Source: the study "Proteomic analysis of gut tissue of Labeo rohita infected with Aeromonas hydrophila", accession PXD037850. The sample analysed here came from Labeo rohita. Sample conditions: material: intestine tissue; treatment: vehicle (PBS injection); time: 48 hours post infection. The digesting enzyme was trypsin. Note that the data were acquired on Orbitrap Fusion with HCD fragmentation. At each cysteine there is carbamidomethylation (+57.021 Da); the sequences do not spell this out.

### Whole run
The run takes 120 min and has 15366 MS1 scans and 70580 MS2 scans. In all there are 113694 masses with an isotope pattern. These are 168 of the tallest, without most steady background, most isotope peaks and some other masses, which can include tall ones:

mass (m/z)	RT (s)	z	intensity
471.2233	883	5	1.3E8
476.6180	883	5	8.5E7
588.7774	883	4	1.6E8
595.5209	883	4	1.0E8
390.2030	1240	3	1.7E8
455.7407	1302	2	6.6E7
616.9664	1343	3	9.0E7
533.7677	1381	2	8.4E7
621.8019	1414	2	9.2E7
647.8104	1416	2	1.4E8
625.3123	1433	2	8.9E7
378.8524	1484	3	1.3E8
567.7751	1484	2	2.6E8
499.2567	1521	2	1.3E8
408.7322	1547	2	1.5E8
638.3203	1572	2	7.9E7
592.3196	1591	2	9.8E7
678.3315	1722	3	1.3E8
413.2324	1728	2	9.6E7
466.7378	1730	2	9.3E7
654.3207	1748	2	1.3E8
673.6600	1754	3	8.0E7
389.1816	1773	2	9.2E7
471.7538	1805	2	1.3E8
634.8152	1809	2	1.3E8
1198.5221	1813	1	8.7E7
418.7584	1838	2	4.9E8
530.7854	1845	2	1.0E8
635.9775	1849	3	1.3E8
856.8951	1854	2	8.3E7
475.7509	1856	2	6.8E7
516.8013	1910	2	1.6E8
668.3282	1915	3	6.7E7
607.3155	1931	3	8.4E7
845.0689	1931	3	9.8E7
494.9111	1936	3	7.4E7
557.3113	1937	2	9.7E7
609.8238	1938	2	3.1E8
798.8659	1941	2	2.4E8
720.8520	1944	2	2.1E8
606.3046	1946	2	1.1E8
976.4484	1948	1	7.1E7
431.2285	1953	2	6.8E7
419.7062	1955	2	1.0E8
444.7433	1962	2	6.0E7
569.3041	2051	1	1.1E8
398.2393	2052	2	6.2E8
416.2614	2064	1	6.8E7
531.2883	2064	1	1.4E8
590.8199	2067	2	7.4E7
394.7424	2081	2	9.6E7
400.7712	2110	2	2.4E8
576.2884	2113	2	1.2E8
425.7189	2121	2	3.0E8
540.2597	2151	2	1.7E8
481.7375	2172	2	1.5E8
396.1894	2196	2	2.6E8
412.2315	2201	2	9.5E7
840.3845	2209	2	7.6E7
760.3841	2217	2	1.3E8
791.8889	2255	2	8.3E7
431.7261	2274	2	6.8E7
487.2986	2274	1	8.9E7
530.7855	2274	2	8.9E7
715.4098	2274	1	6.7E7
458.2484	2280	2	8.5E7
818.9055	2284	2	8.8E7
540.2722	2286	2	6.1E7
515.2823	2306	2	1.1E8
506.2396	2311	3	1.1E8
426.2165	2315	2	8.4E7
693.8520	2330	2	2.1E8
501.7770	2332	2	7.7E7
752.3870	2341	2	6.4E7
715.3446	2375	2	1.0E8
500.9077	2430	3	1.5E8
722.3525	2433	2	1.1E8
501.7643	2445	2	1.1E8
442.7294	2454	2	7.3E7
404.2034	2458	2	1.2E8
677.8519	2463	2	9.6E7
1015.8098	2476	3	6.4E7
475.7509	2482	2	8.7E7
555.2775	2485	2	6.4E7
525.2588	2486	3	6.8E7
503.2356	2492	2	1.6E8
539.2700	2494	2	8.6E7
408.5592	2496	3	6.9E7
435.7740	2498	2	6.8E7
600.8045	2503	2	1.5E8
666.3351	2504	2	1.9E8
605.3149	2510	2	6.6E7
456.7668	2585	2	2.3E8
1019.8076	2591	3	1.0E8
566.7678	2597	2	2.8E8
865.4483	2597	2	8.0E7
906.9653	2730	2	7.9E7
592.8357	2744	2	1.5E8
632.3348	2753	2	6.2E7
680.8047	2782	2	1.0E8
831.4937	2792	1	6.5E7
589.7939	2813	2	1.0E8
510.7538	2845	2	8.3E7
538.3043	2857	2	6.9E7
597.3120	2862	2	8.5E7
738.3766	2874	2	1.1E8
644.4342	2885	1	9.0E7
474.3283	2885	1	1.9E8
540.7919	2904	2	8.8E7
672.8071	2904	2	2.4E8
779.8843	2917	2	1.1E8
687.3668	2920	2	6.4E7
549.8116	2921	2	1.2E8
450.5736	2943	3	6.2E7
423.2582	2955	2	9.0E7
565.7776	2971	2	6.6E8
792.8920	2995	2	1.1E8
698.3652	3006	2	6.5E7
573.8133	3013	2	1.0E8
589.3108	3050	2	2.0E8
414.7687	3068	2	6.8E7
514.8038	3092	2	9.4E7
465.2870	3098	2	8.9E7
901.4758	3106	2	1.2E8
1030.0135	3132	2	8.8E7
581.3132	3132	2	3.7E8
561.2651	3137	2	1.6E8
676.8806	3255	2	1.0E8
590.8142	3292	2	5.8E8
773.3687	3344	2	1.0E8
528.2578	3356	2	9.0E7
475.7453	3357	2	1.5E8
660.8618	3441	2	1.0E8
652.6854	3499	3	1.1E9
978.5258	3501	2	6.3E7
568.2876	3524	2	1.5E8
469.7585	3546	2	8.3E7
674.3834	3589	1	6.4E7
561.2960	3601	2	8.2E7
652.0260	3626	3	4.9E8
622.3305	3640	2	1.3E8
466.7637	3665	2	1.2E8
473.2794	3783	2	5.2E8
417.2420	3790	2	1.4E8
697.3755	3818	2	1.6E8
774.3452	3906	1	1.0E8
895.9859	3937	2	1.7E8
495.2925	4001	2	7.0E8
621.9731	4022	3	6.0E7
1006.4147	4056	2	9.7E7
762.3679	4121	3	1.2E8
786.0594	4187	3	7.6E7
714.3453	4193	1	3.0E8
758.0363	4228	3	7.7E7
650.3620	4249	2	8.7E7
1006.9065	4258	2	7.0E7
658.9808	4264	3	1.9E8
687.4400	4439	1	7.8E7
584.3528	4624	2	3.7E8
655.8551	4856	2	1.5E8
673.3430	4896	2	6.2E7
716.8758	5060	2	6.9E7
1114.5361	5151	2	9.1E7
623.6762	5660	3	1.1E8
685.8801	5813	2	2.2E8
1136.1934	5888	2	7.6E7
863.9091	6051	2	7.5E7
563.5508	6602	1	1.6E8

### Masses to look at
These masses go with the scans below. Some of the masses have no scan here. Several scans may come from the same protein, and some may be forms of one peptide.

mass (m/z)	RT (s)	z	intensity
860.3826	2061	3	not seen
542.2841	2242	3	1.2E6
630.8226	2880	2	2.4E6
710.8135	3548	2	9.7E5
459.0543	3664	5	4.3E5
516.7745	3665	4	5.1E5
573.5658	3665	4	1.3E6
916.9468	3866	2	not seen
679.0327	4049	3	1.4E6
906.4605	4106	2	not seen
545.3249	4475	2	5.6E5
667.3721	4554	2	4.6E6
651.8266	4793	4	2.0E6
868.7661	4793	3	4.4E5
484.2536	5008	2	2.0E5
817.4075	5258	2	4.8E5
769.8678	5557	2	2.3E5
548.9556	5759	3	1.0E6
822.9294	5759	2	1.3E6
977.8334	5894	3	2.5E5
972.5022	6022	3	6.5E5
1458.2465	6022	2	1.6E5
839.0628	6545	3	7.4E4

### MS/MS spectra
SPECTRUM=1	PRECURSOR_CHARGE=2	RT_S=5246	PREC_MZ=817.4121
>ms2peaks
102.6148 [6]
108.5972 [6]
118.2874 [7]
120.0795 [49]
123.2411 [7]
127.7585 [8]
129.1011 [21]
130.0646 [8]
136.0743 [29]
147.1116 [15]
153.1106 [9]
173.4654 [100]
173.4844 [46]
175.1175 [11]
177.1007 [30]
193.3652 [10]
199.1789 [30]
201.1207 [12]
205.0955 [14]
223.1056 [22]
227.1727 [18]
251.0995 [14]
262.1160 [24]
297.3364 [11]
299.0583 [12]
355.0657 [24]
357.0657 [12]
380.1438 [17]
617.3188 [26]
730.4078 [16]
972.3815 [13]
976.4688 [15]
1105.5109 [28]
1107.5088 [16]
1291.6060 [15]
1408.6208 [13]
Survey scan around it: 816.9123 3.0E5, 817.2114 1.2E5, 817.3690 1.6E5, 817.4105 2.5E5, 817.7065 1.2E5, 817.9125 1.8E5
Assignment: LLDSVEDMLGNDIAK isolated at M+1
Posterior probability: 0.99
Not ruled out: none found
From: a variant or close relative of EH domain-containing protein 1 (ROHU_012167, A0A498LIP3)
Peak annotations: {"129.10": "y1-H2O", "147.11": "y1", "199.18": "a2", "201.12": "y2-NH3", "227.17": "b2", "617.32": "y6", "730.41": "y7", "976.47": "y9", "1105.51": "y10", "1291.61": "y12"}

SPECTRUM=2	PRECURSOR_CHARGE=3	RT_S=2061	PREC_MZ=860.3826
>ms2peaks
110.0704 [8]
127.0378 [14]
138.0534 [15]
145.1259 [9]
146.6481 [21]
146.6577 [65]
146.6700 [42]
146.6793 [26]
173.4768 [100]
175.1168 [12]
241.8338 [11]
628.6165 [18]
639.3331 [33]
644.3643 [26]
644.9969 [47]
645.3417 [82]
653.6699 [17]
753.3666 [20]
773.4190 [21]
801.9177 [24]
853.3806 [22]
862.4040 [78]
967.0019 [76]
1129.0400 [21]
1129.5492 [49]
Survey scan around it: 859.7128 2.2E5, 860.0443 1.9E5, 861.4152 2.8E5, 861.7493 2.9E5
Assignment: no confident match

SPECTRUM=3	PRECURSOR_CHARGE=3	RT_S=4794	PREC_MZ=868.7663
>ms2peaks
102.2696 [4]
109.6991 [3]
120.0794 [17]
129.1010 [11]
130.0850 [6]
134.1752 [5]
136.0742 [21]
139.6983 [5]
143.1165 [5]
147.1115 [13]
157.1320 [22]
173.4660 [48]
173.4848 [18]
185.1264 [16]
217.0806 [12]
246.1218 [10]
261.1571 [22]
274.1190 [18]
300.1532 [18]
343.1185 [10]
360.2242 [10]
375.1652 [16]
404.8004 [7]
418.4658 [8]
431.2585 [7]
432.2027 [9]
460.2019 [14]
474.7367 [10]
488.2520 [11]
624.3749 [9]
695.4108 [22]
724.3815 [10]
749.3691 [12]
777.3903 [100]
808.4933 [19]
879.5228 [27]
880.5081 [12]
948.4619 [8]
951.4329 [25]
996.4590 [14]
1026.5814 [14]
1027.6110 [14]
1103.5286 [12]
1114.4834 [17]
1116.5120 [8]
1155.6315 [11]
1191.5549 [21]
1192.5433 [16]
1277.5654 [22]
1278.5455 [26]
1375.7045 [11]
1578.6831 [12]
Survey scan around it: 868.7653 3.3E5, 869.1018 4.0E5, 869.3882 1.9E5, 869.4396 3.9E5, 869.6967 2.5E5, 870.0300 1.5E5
Assignment: LADVDKDGYLDDEEFALANHLIK
Posterior probability: 0.90
Not ruled out: none found
From: EH domain-containing protein 1 (ROHU_012167, A0A498LIP3)
Peak annotations: {"120.08": "imm F", "129.10": "y1-H2O", "130.09": "y1-NH3", "136.07": "imm Y", "147.11": "y1", "157.13": "a2", "185.13": "b2", "300.15": "b3", "624.37": "y5", "695.41": "y6", "749.37": "y13-NH3²⁺", "808.49": "y7", "879.52": "y8", "1026.58": "y9", "1103.53": "y19²⁺", "1116.51": "b20²⁺", "1155.63": "y10", "1578.68": "b14"}

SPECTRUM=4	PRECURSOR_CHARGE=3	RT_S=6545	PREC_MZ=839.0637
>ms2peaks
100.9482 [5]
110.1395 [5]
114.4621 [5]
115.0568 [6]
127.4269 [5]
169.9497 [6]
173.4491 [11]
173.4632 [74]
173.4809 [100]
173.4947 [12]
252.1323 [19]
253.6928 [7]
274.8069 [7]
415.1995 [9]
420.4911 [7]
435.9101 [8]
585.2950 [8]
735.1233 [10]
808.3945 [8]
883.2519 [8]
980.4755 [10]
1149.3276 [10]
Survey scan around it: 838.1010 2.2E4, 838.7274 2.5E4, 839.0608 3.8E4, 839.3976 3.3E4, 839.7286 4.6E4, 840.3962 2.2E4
Assignment: unassigned

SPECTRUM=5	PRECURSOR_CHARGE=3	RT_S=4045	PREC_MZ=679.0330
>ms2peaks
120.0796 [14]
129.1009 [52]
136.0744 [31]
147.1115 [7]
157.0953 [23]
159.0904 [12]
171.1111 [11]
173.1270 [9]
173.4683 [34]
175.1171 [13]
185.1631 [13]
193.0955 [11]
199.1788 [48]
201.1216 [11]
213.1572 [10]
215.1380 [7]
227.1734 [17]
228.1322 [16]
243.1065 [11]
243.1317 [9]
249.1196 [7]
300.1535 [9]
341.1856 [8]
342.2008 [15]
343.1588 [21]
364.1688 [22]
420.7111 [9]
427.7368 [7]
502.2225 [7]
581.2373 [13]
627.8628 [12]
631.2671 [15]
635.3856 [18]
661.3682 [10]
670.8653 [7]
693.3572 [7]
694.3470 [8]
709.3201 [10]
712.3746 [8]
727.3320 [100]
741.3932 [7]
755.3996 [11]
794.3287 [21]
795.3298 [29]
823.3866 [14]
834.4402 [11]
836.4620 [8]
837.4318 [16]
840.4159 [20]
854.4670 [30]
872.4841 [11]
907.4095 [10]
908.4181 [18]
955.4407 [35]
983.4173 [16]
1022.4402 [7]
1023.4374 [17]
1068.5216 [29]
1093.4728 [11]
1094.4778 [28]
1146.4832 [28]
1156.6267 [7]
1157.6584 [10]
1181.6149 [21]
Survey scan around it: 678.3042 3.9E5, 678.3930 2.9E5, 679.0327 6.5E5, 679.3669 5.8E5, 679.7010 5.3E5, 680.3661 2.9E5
Assignment: LINQGASAVILDLPSSDGHK
Posterior probability: 0.90
Not ruled out: none found
From: 3-hydroxyacyl-CoA dehydrogenase type-2 (ROHU_020975, A0A498LBK9)
Peak annotations: {"129.10": "y1-H2O", "147.11": "y1", "199.18": "a2", "227.17": "b2", "342.20": "int ILD", "364.17": "y7²⁺", "420.71": "y8²⁺", "709.32": "y7-H2O", "727.33": "y7", "755.40": "b8", "823.39": "y8-NH3", "836.46": "b9-H2O", "840.42": "y8", "854.47": "b9", "955.44": "y9", "1068.52": "y10", "1181.61": "y11"}

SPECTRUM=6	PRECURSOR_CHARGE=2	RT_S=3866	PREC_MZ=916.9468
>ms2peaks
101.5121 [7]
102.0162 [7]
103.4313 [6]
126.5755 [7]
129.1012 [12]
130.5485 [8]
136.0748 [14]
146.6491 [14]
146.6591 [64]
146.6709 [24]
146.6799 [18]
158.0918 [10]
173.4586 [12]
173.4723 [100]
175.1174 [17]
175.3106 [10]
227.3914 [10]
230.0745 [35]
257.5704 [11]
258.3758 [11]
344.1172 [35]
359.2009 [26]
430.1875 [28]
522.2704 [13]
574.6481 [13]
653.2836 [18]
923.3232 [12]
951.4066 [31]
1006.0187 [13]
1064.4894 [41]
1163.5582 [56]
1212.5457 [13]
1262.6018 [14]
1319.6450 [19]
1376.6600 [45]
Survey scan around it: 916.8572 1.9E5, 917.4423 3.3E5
Assignment: NDNLGGVVIADNEYPSR
Posterior probability: 0.99
Not ruled out: none found
From: Synaptobrevin-like protein (ROHU_012832, A0A498N3I9)
Peak annotations: {"136.07": "imm Y", "158.09": "y1-NH3", "175.12": "y1", "230.07": "b2", "344.12": "b3", "359.20": "y3", "653.28": "b7-NH3", "951.41": "y8", "1064.49": "y9", "1163.56": "y10", "1319.65": "y12", "1376.66": "y13"}

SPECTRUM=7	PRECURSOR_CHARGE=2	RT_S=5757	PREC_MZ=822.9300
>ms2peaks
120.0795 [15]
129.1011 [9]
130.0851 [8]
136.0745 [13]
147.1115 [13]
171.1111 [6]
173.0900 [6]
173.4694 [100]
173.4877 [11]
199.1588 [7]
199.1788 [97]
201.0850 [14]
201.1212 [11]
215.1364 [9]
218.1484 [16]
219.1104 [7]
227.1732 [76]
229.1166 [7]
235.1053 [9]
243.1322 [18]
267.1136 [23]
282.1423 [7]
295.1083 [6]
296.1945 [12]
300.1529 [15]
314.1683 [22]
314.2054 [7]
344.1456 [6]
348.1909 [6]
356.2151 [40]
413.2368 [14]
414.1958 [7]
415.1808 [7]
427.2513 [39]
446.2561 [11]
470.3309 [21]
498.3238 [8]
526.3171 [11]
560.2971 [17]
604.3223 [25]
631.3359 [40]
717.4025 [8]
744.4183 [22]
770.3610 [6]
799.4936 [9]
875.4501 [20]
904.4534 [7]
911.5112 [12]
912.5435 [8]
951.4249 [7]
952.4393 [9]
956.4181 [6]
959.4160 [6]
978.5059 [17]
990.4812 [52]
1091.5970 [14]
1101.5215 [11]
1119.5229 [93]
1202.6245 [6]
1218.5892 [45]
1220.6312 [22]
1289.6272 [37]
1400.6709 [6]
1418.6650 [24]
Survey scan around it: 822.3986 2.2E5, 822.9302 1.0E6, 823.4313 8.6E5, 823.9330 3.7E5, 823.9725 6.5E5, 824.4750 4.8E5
Assignment: LLEAVEDMLANDIAK
Posterior probability: 0.99
Not ruled out: none found
From: EH domain-containing protein 1 (ROHU_012167, A0A498LIP3)
Peak annotations: {"129.10": "y1-H2O", "130.09": "y1-NH3", "147.11": "y1", "171.11": "int AV", "173.09": "int EA-CO", "199.18": "a2", "201.09": "int EA", "201.12": "y2-NH3", "215.14": "int LE-CO", "218.15": "y2", "227.17": "b2", "229.12": "int VE", "243.13": "int LE", "282.14": "int EAV-H2O", "300.15": "int EAV", "314.17": "int LEA", "314.21": "y3-NH3", "356.22": "b3", "413.24": "int LEAV", "414.20": "int LAND", "415.18": "int AVED", "427.25": "b4", "446.26": "y4", "498.32": "a5", "526.32": "b5", "560.30": "y5", "631.34": "y6", "744.42": "y7", "875.45": "y8", "990.48": "y9", "1101.52": "y10-H2O", "1119.52": "y10", "1218.59": "y11", "1289.63": "y12", "1400.67": "y13-H2O", "1418.67": "y13"}

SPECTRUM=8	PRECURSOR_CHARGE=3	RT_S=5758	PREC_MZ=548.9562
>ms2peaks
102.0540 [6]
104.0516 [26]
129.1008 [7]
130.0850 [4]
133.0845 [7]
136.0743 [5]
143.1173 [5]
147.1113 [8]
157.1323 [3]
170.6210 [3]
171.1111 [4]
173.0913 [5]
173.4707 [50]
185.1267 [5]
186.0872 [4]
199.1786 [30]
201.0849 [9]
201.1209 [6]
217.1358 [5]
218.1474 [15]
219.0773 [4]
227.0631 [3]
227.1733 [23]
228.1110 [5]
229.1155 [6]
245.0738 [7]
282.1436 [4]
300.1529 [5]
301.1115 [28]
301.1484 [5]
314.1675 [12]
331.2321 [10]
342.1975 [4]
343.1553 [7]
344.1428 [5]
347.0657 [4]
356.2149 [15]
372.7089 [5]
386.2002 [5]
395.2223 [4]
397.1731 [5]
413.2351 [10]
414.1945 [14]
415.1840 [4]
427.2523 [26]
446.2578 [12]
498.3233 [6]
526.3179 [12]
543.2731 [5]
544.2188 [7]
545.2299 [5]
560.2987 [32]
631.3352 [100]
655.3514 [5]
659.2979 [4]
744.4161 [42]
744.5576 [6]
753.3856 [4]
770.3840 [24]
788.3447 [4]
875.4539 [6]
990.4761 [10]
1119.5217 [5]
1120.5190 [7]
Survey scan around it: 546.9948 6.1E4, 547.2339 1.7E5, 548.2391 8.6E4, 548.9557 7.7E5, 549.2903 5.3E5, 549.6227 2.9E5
The same neutral mass as scan 7, in a different charge state and at about the same time. Recurring here: that scan's y2, y4, y5, y6, y7, y8, y9 and y10.
Assignment: LLEAVEDMLANDIAK
Posterior probability: 0.99
Not ruled out: none found
From: EH domain-containing protein 1 (ROHU_012167, A0A498LIP3)
Peak annotations: {"102.05": "imm E", "104.05": "imm M", "129.10": "y1-H2O", "130.09": "y1-NH3", "143.12": "int AV-CO", "147.11": "y1", "157.13": "int LA-CO", "171.11": "int AV", "173.09": "int EA-CO", "185.13": "int LA", "186.09": "int AN", "199.18": "a2", "201.08": "int EA", "201.12": "y2-NH3", "218.15": "y2", "227.06": "int ED-H2O", "227.17": "b2", "229.12": "int VE", "245.07": "int ED", "282.14": "int EAV-H2O", "300.15": "int EAV", "301.11": "int AND", "314.17": "int LEA", "331.23": "y3", "343.16": "int NDI", "344.14": "int VED", "356.21": "b3", "372.71": "y7²⁺", "413.24": "int LEAV", "414.19": "int LAND", "427.25": "b4", "446.26": "y4", "498.32": "a5", "526.32": "b5", "543.27": "p-NH3³⁺", "560.30": "y5", "631.34": "y6", "744.42": "y7", "770.38": "b7", "875.45": "y8", "990.48": "y9", "1119.52": "y10"}

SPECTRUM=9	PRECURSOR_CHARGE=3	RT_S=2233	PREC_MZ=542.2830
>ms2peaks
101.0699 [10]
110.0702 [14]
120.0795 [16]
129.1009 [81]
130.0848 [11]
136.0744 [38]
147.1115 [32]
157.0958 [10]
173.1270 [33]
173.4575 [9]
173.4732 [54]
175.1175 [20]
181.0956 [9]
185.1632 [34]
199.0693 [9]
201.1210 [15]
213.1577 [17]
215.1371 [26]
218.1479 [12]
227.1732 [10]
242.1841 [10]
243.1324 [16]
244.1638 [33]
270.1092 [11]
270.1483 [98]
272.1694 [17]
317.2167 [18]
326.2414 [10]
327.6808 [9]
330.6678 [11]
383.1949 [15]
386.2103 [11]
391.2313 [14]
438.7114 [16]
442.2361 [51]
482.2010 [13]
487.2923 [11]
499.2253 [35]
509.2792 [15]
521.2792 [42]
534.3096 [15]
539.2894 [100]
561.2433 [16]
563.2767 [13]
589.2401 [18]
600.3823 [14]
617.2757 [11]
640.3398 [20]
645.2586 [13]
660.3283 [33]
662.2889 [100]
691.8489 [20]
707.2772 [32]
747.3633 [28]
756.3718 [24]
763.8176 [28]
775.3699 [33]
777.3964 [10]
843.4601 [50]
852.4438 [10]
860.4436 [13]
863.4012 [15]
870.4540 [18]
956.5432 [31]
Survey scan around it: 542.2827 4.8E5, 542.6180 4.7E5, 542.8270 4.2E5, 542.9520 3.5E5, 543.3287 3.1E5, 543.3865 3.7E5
Assignment: IEKEHQISPGDFPK
Posterior probability: 0.99
Not ruled out: none found
From: EH domain-containing protein 1 (ROHU_012167, A0A498LIP3)
Peak annotations: {"101.07": "imm Q", "110.07": "imm H", "120.08": "imm F", "129.10": "y1-H2O", "130.08": "y1-NH3", "147.11": "y1", "215.14": "a2", "243.13": "b2", "244.16": "y2", "330.67": "y6²⁺", "383.19": "b6²⁺", "391.23": "y3", "563.28": "y5", "660.33": "y6", "691.85": "y12²⁺", "747.36": "y7", "756.37": "y13²⁺", "860.44": "y8"}

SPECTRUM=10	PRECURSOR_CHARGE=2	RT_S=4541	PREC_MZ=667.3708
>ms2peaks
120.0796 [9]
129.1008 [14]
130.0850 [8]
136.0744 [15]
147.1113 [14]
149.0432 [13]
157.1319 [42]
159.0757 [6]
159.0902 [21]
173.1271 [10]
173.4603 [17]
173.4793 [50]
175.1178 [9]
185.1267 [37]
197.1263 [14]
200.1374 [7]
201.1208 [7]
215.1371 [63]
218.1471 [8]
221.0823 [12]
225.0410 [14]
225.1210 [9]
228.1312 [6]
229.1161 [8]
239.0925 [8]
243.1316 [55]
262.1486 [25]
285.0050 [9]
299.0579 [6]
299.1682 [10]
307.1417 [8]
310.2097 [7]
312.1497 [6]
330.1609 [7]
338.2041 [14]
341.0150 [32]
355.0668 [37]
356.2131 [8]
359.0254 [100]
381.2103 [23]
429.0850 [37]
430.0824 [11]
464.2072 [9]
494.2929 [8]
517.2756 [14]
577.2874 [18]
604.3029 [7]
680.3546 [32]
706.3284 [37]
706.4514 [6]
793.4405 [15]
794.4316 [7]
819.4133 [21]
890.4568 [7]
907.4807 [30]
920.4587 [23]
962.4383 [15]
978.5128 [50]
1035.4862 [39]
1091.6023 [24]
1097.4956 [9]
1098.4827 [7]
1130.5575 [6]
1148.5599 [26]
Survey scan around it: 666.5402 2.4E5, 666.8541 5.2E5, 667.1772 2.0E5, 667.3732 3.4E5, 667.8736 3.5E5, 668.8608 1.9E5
Assignment: ELIANLGEIYAK
Posterior probability: 0.99
Not ruled out: none found
From: EH domain-containing protein 1 (ROHU_012167, A0A498LIP3)
Peak annotations: {"129.10": "y1-H2O", "130.09": "y1-NH3", "136.07": "imm Y", "147.11": "y1", "200.14": "y2-H2O", "201.12": "y2-NH3", "215.14": "a2", "218.15": "y2", "225.12": "b2-H2O", "243.13": "b2", "299.17": "int IAN", "338.20": "b3-H2O", "356.21": "b3", "381.21": "y3", "494.29": "y4", "680.35": "y6", "793.44": "y7", "890.46": "y8-NH3", "907.48": "y8", "978.51": "y9", "1091.60": "y10"}
Probable co-eluting peptide: ALLDTLELSDSR, charge 2, m/z 666.85; its peaks: y1 175.12, b2 185.13, y2 262.15, y4 464.21, y5 577.29, y6 706.33, y7 819.41, y8 920.46, y9 1035.49

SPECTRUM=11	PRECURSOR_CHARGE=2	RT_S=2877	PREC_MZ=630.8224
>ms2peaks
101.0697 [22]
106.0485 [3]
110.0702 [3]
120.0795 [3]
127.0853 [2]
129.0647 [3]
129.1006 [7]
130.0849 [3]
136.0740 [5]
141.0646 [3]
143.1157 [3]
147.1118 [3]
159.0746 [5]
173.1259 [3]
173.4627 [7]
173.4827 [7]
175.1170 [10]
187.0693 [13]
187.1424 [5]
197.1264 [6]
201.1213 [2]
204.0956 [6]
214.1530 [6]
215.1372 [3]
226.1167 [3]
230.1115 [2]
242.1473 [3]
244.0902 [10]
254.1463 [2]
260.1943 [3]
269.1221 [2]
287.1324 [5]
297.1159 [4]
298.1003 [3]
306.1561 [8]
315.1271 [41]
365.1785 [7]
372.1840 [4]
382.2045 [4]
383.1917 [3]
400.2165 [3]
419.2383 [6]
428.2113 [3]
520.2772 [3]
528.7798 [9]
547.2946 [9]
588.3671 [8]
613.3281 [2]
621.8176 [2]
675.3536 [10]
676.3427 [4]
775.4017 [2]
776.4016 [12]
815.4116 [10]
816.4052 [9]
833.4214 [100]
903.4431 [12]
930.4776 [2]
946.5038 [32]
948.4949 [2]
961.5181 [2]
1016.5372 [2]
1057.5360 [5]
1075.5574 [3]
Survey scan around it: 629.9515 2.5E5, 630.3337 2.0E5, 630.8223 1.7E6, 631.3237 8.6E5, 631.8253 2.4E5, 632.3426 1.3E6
Assignment: ADQIGTQQLMR
Posterior probability: 0.99
Not ruled out: none found
From: EH domain-containing protein 1 (ROHU_012167, A0A498LIP3)
Peak annotations: {"101.07": "imm Q", "159.07": "a2", "175.12": "y1", "187.07": "b2", "214.15": "int QI-CO", "230.11": "int TQ", "242.15": "int QI", "244.09": "int DQ", "287.13": "a3", "297.12": "b3-H2O", "298.10": "b3-NH3", "306.16": "y2", "315.13": "b3", "400.22": "a4", "419.24": "y3", "428.21": "b4", "528.78": "y9-H2O²⁺", "547.29": "y4", "675.35": "y5", "776.40": "y6", "815.41": "y7-H2O", "833.42": "y7", "946.50": "y8", "1057.54": "y9-NH3"}

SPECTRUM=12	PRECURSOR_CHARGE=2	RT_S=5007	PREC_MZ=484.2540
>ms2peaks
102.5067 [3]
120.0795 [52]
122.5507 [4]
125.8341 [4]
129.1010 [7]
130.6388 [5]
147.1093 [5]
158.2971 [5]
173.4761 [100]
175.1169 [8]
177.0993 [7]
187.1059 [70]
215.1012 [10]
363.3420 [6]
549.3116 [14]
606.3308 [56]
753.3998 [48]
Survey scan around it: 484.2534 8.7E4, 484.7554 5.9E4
Assignment: DVFGGFLGR
Posterior probability: 0.99
Not ruled out: none found
From: Filamin-C (H4Q32_021795, A0ABQ8MRM0)
Peak annotations: {"120.08": "imm F", "175.12": "y1", "187.11": "a2", "215.10": "b2", "549.31": "y5", "606.33": "y6", "753.40": "y7"}

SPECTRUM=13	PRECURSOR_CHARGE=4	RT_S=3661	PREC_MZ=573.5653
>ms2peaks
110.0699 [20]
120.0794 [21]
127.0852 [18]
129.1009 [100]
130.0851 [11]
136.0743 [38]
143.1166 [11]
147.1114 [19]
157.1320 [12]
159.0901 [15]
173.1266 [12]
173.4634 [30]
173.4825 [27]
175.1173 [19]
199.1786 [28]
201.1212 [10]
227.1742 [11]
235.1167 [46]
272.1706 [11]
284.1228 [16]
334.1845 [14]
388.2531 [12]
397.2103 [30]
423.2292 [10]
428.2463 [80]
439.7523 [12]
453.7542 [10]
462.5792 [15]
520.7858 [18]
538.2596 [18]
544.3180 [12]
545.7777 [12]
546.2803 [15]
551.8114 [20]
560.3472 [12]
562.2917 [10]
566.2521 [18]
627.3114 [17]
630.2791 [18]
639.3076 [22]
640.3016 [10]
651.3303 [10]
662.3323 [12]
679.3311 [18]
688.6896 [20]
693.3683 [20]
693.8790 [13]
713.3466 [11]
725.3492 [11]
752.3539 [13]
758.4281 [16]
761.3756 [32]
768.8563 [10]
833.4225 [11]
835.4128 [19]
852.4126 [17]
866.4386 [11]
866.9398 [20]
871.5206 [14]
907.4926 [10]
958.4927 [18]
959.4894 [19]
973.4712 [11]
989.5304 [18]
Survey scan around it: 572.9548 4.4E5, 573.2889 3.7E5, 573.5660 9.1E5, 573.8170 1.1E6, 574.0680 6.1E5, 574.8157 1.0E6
Assignment: VKLEGHELPADLPDHLVPPSK
Posterior probability: 0.90
Not ruled out: none found
From: EH domain-containing protein 1 (ROHU_012167, A0A498LIP3)
Peak annotations: {"110.07": "imm H", "129.10": "y1-H2O", "130.09": "y1-NH3", "147.11": "y1", "284.12": "int PAD", "397.21": "b7²⁺", "428.25": "y4", "453.75": "b8²⁺", "462.58": "y13³⁺", "551.81": "y10²⁺", "562.29": "int PDHLV", "688.69": "y19³⁺", "693.37": "y13²⁺", "989.53": "y9"}

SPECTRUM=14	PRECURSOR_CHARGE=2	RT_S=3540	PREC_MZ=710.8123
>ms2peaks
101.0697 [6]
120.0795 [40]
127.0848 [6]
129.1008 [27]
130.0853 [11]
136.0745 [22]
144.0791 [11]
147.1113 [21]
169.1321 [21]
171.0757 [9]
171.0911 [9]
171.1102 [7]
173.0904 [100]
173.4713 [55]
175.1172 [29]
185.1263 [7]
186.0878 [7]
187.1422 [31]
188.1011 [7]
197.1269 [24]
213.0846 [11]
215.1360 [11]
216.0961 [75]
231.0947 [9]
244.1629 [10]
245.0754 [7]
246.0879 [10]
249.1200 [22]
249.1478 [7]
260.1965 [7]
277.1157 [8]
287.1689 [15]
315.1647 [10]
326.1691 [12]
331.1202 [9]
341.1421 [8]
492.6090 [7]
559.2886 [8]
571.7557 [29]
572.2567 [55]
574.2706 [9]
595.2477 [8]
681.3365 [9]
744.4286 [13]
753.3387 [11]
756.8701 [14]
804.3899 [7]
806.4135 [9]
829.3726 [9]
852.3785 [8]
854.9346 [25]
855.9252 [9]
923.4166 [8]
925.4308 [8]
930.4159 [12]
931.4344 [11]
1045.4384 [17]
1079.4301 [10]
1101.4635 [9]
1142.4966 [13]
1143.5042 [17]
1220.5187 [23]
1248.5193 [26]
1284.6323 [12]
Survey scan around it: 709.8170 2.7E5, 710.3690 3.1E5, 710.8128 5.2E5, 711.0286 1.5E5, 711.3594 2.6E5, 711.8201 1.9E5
Assignment: no confident match

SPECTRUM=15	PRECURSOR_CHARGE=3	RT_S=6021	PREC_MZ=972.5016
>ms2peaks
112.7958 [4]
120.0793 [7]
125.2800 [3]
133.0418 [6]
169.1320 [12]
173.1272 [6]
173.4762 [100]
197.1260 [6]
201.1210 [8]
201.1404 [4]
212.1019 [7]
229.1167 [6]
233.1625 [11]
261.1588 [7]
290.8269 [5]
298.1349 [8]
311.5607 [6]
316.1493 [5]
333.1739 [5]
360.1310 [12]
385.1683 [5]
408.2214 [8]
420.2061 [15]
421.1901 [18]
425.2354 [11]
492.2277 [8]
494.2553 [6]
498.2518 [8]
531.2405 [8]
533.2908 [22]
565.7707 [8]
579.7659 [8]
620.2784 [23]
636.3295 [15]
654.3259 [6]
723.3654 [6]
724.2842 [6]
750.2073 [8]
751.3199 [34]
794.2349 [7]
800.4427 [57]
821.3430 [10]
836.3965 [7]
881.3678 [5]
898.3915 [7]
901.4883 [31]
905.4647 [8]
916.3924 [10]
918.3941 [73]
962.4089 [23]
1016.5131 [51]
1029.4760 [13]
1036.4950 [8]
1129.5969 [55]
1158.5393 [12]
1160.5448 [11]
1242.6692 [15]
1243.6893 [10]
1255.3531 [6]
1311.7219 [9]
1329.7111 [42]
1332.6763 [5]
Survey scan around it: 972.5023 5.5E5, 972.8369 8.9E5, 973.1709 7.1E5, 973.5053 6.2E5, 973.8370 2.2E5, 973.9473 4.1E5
Assignment: FICAQMPNPVLDSISIIDTPGILSGEK
Posterior probability: 0.99
Not ruled out: none found
From: EH domain-containing protein 1 (ROHU_012167, A0A498LIP3)
Peak annotations: {"120.08": "imm F", "133.04": "imm C(cam)", "169.13": "int PV-CO", "173.13": "int SI-CO", "197.13": "int PV", "201.12": "int SI", "212.10": "int PN", "229.12": "int LD", "233.16": "a2", "261.16": "b2", "316.15": "y3-NH3", "333.17": "y3", "360.13": "int CAQ", "408.22": "int PNPV", "420.21": "y4", "421.19": "b3", "425.24": "int PVLD", "492.23": "b4", "533.29": "y5", "620.28": "b5", "636.33": "int PNPVLD", "751.32": "b6", "800.44": "y8", "901.49": "y9", "962.41": "b8", "1016.51": "y10", "1129.60": "y11", "1158.54": "b10", "1242.67": "y12", "1311.72": "y13-H2O", "1329.71": "y13"}

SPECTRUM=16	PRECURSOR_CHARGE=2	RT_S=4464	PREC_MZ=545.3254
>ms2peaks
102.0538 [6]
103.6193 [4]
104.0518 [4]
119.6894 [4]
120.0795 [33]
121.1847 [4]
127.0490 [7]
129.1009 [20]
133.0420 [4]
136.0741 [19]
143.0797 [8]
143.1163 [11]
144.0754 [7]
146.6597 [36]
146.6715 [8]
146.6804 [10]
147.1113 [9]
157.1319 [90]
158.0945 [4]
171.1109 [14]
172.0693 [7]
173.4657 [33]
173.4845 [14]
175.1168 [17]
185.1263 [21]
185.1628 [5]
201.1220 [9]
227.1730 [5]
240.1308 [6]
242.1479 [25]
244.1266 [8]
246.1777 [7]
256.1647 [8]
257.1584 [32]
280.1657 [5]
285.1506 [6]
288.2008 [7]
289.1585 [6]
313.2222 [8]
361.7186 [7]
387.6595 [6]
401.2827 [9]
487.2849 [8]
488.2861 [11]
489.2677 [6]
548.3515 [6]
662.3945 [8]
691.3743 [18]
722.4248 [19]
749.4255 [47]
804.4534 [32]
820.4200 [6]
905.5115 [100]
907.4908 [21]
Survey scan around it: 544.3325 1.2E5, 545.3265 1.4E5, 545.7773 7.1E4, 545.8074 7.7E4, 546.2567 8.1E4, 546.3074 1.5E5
Assignment: AIGVSNFLIR
Posterior probability: 0.99
Not ruled out: none found
From: Oxidoreductase (H4Q32_003729, A0ABQ8MWR9)
Peak annotations: {"120.08": "imm F", "143.12": "int IG-CO", "157.13": "a2", "171.11": "int IG", "175.12": "y1", "185.13": "b2", "227.17": "int LI", "242.15": "b3", "244.13": "int GVS", "288.20": "y2", "401.28": "y3", "488.29": "int NFLI", "548.35": "y4", "662.39": "y5", "749.43": "y6", "905.51": "y8"}

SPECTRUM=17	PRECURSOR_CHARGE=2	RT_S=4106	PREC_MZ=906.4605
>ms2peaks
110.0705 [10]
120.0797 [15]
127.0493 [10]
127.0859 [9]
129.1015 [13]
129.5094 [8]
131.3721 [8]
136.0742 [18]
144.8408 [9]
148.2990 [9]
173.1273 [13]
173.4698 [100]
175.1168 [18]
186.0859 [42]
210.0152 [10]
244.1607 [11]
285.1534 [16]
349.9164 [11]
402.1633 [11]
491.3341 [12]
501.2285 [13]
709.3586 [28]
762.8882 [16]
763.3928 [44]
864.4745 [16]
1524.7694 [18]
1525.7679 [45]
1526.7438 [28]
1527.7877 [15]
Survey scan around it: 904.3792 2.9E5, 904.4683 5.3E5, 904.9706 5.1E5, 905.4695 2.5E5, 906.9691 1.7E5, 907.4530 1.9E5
Assignment: unknown

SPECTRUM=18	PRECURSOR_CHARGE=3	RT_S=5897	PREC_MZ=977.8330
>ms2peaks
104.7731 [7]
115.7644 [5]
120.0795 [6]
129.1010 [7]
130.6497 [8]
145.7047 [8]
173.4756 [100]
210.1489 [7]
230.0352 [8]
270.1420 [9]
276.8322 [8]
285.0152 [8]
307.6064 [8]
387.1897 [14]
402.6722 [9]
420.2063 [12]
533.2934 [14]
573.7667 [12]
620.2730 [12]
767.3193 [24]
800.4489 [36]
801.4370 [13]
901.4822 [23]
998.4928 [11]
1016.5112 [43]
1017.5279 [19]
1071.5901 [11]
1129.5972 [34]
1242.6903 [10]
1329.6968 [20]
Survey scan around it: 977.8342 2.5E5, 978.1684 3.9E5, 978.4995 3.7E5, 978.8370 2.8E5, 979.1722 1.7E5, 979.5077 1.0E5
Against scan 15, this peptide measures about 15.99 Da heavier. The peaks in common include scan 15's y4, y5, y8, y9, y10, y11 and y12. Moved by the same mass: that scan's b6 to 767.32.
Assignment: FICAQM[Oxidation]PNPVLDSISIIDTPGILSGEK
Posterior probability: 0.90
Not ruled out: none found
From: EH domain-containing protein 1 (ROHU_012167, A0A498LIP3)
Peak annotations: {"120.08": "imm F", "129.10": "y1-H2O", "420.21": "y4", "533.29": "y5", "767.32": "b6", "800.45": "y8", "901.48": "y9", "1016.51": "y10", "1129.60": "y11", "1242.69": "y12"}

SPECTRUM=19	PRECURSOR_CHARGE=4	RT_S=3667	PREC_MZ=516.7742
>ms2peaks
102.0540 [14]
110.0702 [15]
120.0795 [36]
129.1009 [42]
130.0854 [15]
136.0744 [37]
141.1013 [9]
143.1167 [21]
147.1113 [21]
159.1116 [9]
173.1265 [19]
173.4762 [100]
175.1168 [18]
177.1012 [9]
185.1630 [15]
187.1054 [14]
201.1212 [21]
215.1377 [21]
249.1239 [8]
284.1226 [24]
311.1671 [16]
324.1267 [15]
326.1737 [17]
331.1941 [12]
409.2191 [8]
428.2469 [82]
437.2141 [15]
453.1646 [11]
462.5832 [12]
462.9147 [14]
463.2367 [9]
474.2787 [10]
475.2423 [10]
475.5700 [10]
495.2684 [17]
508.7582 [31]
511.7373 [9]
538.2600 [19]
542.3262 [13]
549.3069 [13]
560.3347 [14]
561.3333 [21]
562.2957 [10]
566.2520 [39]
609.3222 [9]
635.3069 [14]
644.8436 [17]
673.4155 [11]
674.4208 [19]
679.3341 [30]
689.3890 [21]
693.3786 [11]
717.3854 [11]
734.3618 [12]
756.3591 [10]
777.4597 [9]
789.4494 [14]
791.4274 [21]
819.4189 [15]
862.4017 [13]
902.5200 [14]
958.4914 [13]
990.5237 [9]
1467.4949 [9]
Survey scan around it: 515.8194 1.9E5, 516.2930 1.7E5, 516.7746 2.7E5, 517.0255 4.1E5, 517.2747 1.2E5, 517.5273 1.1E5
Against scan 13, the neutral mass is about 227.16 Da lighter. Recurring here: scan 13's y1, y4, y13²⁺ and y13³⁺.
Assignment: LEGHELPADLPDHLVPPSK
Posterior probability: 0.99
Not ruled out: none found
From: EH domain-containing protein 1 (ROHU_012167, A0A498LIP3)
Peak annotations: {"102.05": "imm E", "110.07": "imm H", "129.10": "y1-H2O", "130.09": "y1-NH3", "147.11": "y1", "215.14": "a2", "284.12": "int PAD", "324.13": "int EGH", "331.19": "y3", "409.22": "a4", "428.25": "y4", "437.21": "b4", "462.58": "y13³⁺", "462.91": "y13³⁺ iso1", "475.57": "b13³⁺", "495.27": "y9²⁺", "538.26": "b10²⁺", "562.30": "int PDHLV", "566.25": "b5", "609.32": "y11²⁺", "635.31": "b12-H2O²⁺", "644.84": "y12²⁺", "679.33": "b6", "693.38": "y13²⁺", "777.46": "y7"}

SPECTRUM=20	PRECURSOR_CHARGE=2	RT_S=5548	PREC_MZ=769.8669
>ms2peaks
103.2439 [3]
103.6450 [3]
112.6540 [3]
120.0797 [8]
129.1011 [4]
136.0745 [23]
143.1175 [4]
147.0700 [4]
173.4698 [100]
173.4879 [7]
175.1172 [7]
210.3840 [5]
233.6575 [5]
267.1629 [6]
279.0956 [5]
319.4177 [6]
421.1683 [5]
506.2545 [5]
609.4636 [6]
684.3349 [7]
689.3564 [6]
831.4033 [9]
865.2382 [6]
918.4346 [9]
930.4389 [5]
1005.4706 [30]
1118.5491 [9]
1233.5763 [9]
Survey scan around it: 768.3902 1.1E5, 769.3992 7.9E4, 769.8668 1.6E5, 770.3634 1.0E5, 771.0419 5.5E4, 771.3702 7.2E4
Assignment: AAYDLSSFSFFQR
Posterior probability: 0.99
Not ruled out: none found
From: Synaptobrevin-like protein (ROHU_012832, A0A498N3I9)
Peak annotations: {"120.08": "imm F", "136.07": "imm Y", "175.12": "y1", "421.17": "b4", "684.33": "y5", "831.40": "y6", "918.43": "y7", "1005.47": "y8", "1118.55": "y9", "1233.58": "y10"}

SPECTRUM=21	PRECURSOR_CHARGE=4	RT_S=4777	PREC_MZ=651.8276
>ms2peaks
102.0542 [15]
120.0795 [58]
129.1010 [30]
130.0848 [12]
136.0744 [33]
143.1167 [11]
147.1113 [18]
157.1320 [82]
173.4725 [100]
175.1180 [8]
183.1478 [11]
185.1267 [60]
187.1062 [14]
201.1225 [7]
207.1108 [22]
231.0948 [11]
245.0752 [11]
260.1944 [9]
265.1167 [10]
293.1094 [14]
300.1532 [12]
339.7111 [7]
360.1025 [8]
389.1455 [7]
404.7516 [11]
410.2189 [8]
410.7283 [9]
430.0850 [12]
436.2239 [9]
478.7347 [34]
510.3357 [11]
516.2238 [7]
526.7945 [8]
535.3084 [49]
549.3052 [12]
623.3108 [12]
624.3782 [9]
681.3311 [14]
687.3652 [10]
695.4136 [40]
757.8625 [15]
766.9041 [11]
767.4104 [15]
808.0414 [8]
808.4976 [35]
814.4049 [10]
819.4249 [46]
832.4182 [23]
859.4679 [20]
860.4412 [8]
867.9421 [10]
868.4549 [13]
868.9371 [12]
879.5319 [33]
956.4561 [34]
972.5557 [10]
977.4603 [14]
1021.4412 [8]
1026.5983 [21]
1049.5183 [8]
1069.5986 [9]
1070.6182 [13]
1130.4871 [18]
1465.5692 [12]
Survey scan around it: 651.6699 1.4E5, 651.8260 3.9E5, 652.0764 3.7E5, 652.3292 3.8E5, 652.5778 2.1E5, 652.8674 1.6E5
The same neutral mass as scan 3, at another charge and at about the same time. Shared peaks include that scan's b2, b3, y1, y5, y6, y7, y8 and y9.
Assignment: LADVDKDGYLDDEEFALANHLIK
Posterior probability: 0.99
Not ruled out: none found
From: EH domain-containing protein 1 (ROHU_012167, A0A498LIP3)
Peak annotations: {"102.05": "imm E", "120.08": "imm F", "129.10": "y1-H2O", "130.08": "y1-NH3", "136.07": "imm Y", "147.11": "y1", "157.13": "a2", "185.13": "b2", "260.19": "y2", "300.15": "b3", "360.10": "int DDE", "404.75": "y7²⁺", "436.22": "int LANH", "510.34": "y4", "624.38": "y5", "695.41": "y6", "808.50": "y7", "814.40": "y14²⁺", "879.53": "y8", "1026.60": "y9"}

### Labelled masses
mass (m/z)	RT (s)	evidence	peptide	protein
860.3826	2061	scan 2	unknown	-
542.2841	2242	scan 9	IEKEHQISPGDFPK	EH domain-containing protein 1 (A0A498LIP3)
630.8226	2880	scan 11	ADQIGTQQLMR	EH domain-containing protein 1 (A0A498LIP3)
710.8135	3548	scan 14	unknown	-
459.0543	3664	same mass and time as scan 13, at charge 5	VKLEGHELPADLPDHLVPPSK	EH domain-containing protein 1 (A0A498LIP3)
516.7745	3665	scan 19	LEGHELPADLPDHLVPPSK	EH domain-containing protein 1 (A0A498LIP3)
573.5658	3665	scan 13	VKLEGHELPADLPDHLVPPSK	EH domain-containing protein 1 (A0A498LIP3)
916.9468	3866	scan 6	NDNLGGVVIADNEYPSR	Synaptobrevin-like protein (A0A498N3I9)
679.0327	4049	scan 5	LINQGASAVILDLPSSDGHK	3-hydroxyacyl-CoA dehydrogenase type-2 (A0A498LBK9)
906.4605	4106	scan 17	unknown	-
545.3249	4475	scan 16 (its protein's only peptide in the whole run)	AIGVSNFLIR	Oxidoreductase (A0ABQ8MWR9) (rests on one peptide)
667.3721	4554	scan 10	ELIANLGEIYAK	EH domain-containing protein 1 (A0A498LIP3)
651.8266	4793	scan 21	LADVDKDGYLDDEEFALANHLIK	EH domain-containing protein 1 (A0A498LIP3)
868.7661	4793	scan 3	LADVDKDGYLDDEEFALANHLIK	EH domain-containing protein 1 (A0A498LIP3)
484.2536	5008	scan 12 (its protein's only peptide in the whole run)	DVFGGFLGR	Filamin-C (A0ABQ8MRM0) (rests on one peptide)
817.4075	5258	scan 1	LLDSVEDMLGNDIAK isolated at M+1	a variant or close relative of EH domain-containing protein 1 (A0A498LIP3)
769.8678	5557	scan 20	AAYDLSSFSFFQR	Synaptobrevin-like protein (A0A498N3I9)
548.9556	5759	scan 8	LLEAVEDMLANDIAK	EH domain-containing protein 1 (A0A498LIP3)
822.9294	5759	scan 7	LLEAVEDMLANDIAK	EH domain-containing protein 1 (A0A498LIP3)
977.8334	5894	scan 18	FICAQM[Oxidation]PNPVLDSISIIDTPGILSGEK	EH domain-containing protein 1 (A0A498LIP3)
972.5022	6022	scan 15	FICAQMPNPVLDSISIIDTPGILSGEK	EH domain-containing protein 1 (A0A498LIP3)
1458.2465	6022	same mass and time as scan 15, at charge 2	FICAQMPNPVLDSISIIDTPGILSGEK	EH domain-containing protein 1 (A0A498LIP3)
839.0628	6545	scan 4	unknown	-

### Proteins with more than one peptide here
- Scans 1, 3, 7, 8, 9, 10, 11, 13, 15, 18, 19 and 21: 9 peptides of EH domain-containing protein 1 (ROHU_012167, A0A498LIP3) or of its close relatives.
- Scans 6 and 20: 2 peptides of Synaptobrevin-like protein (ROHU_012832, A0A498N3I9). These scans cover residues 21-33 and 72-88 of its 198 residues.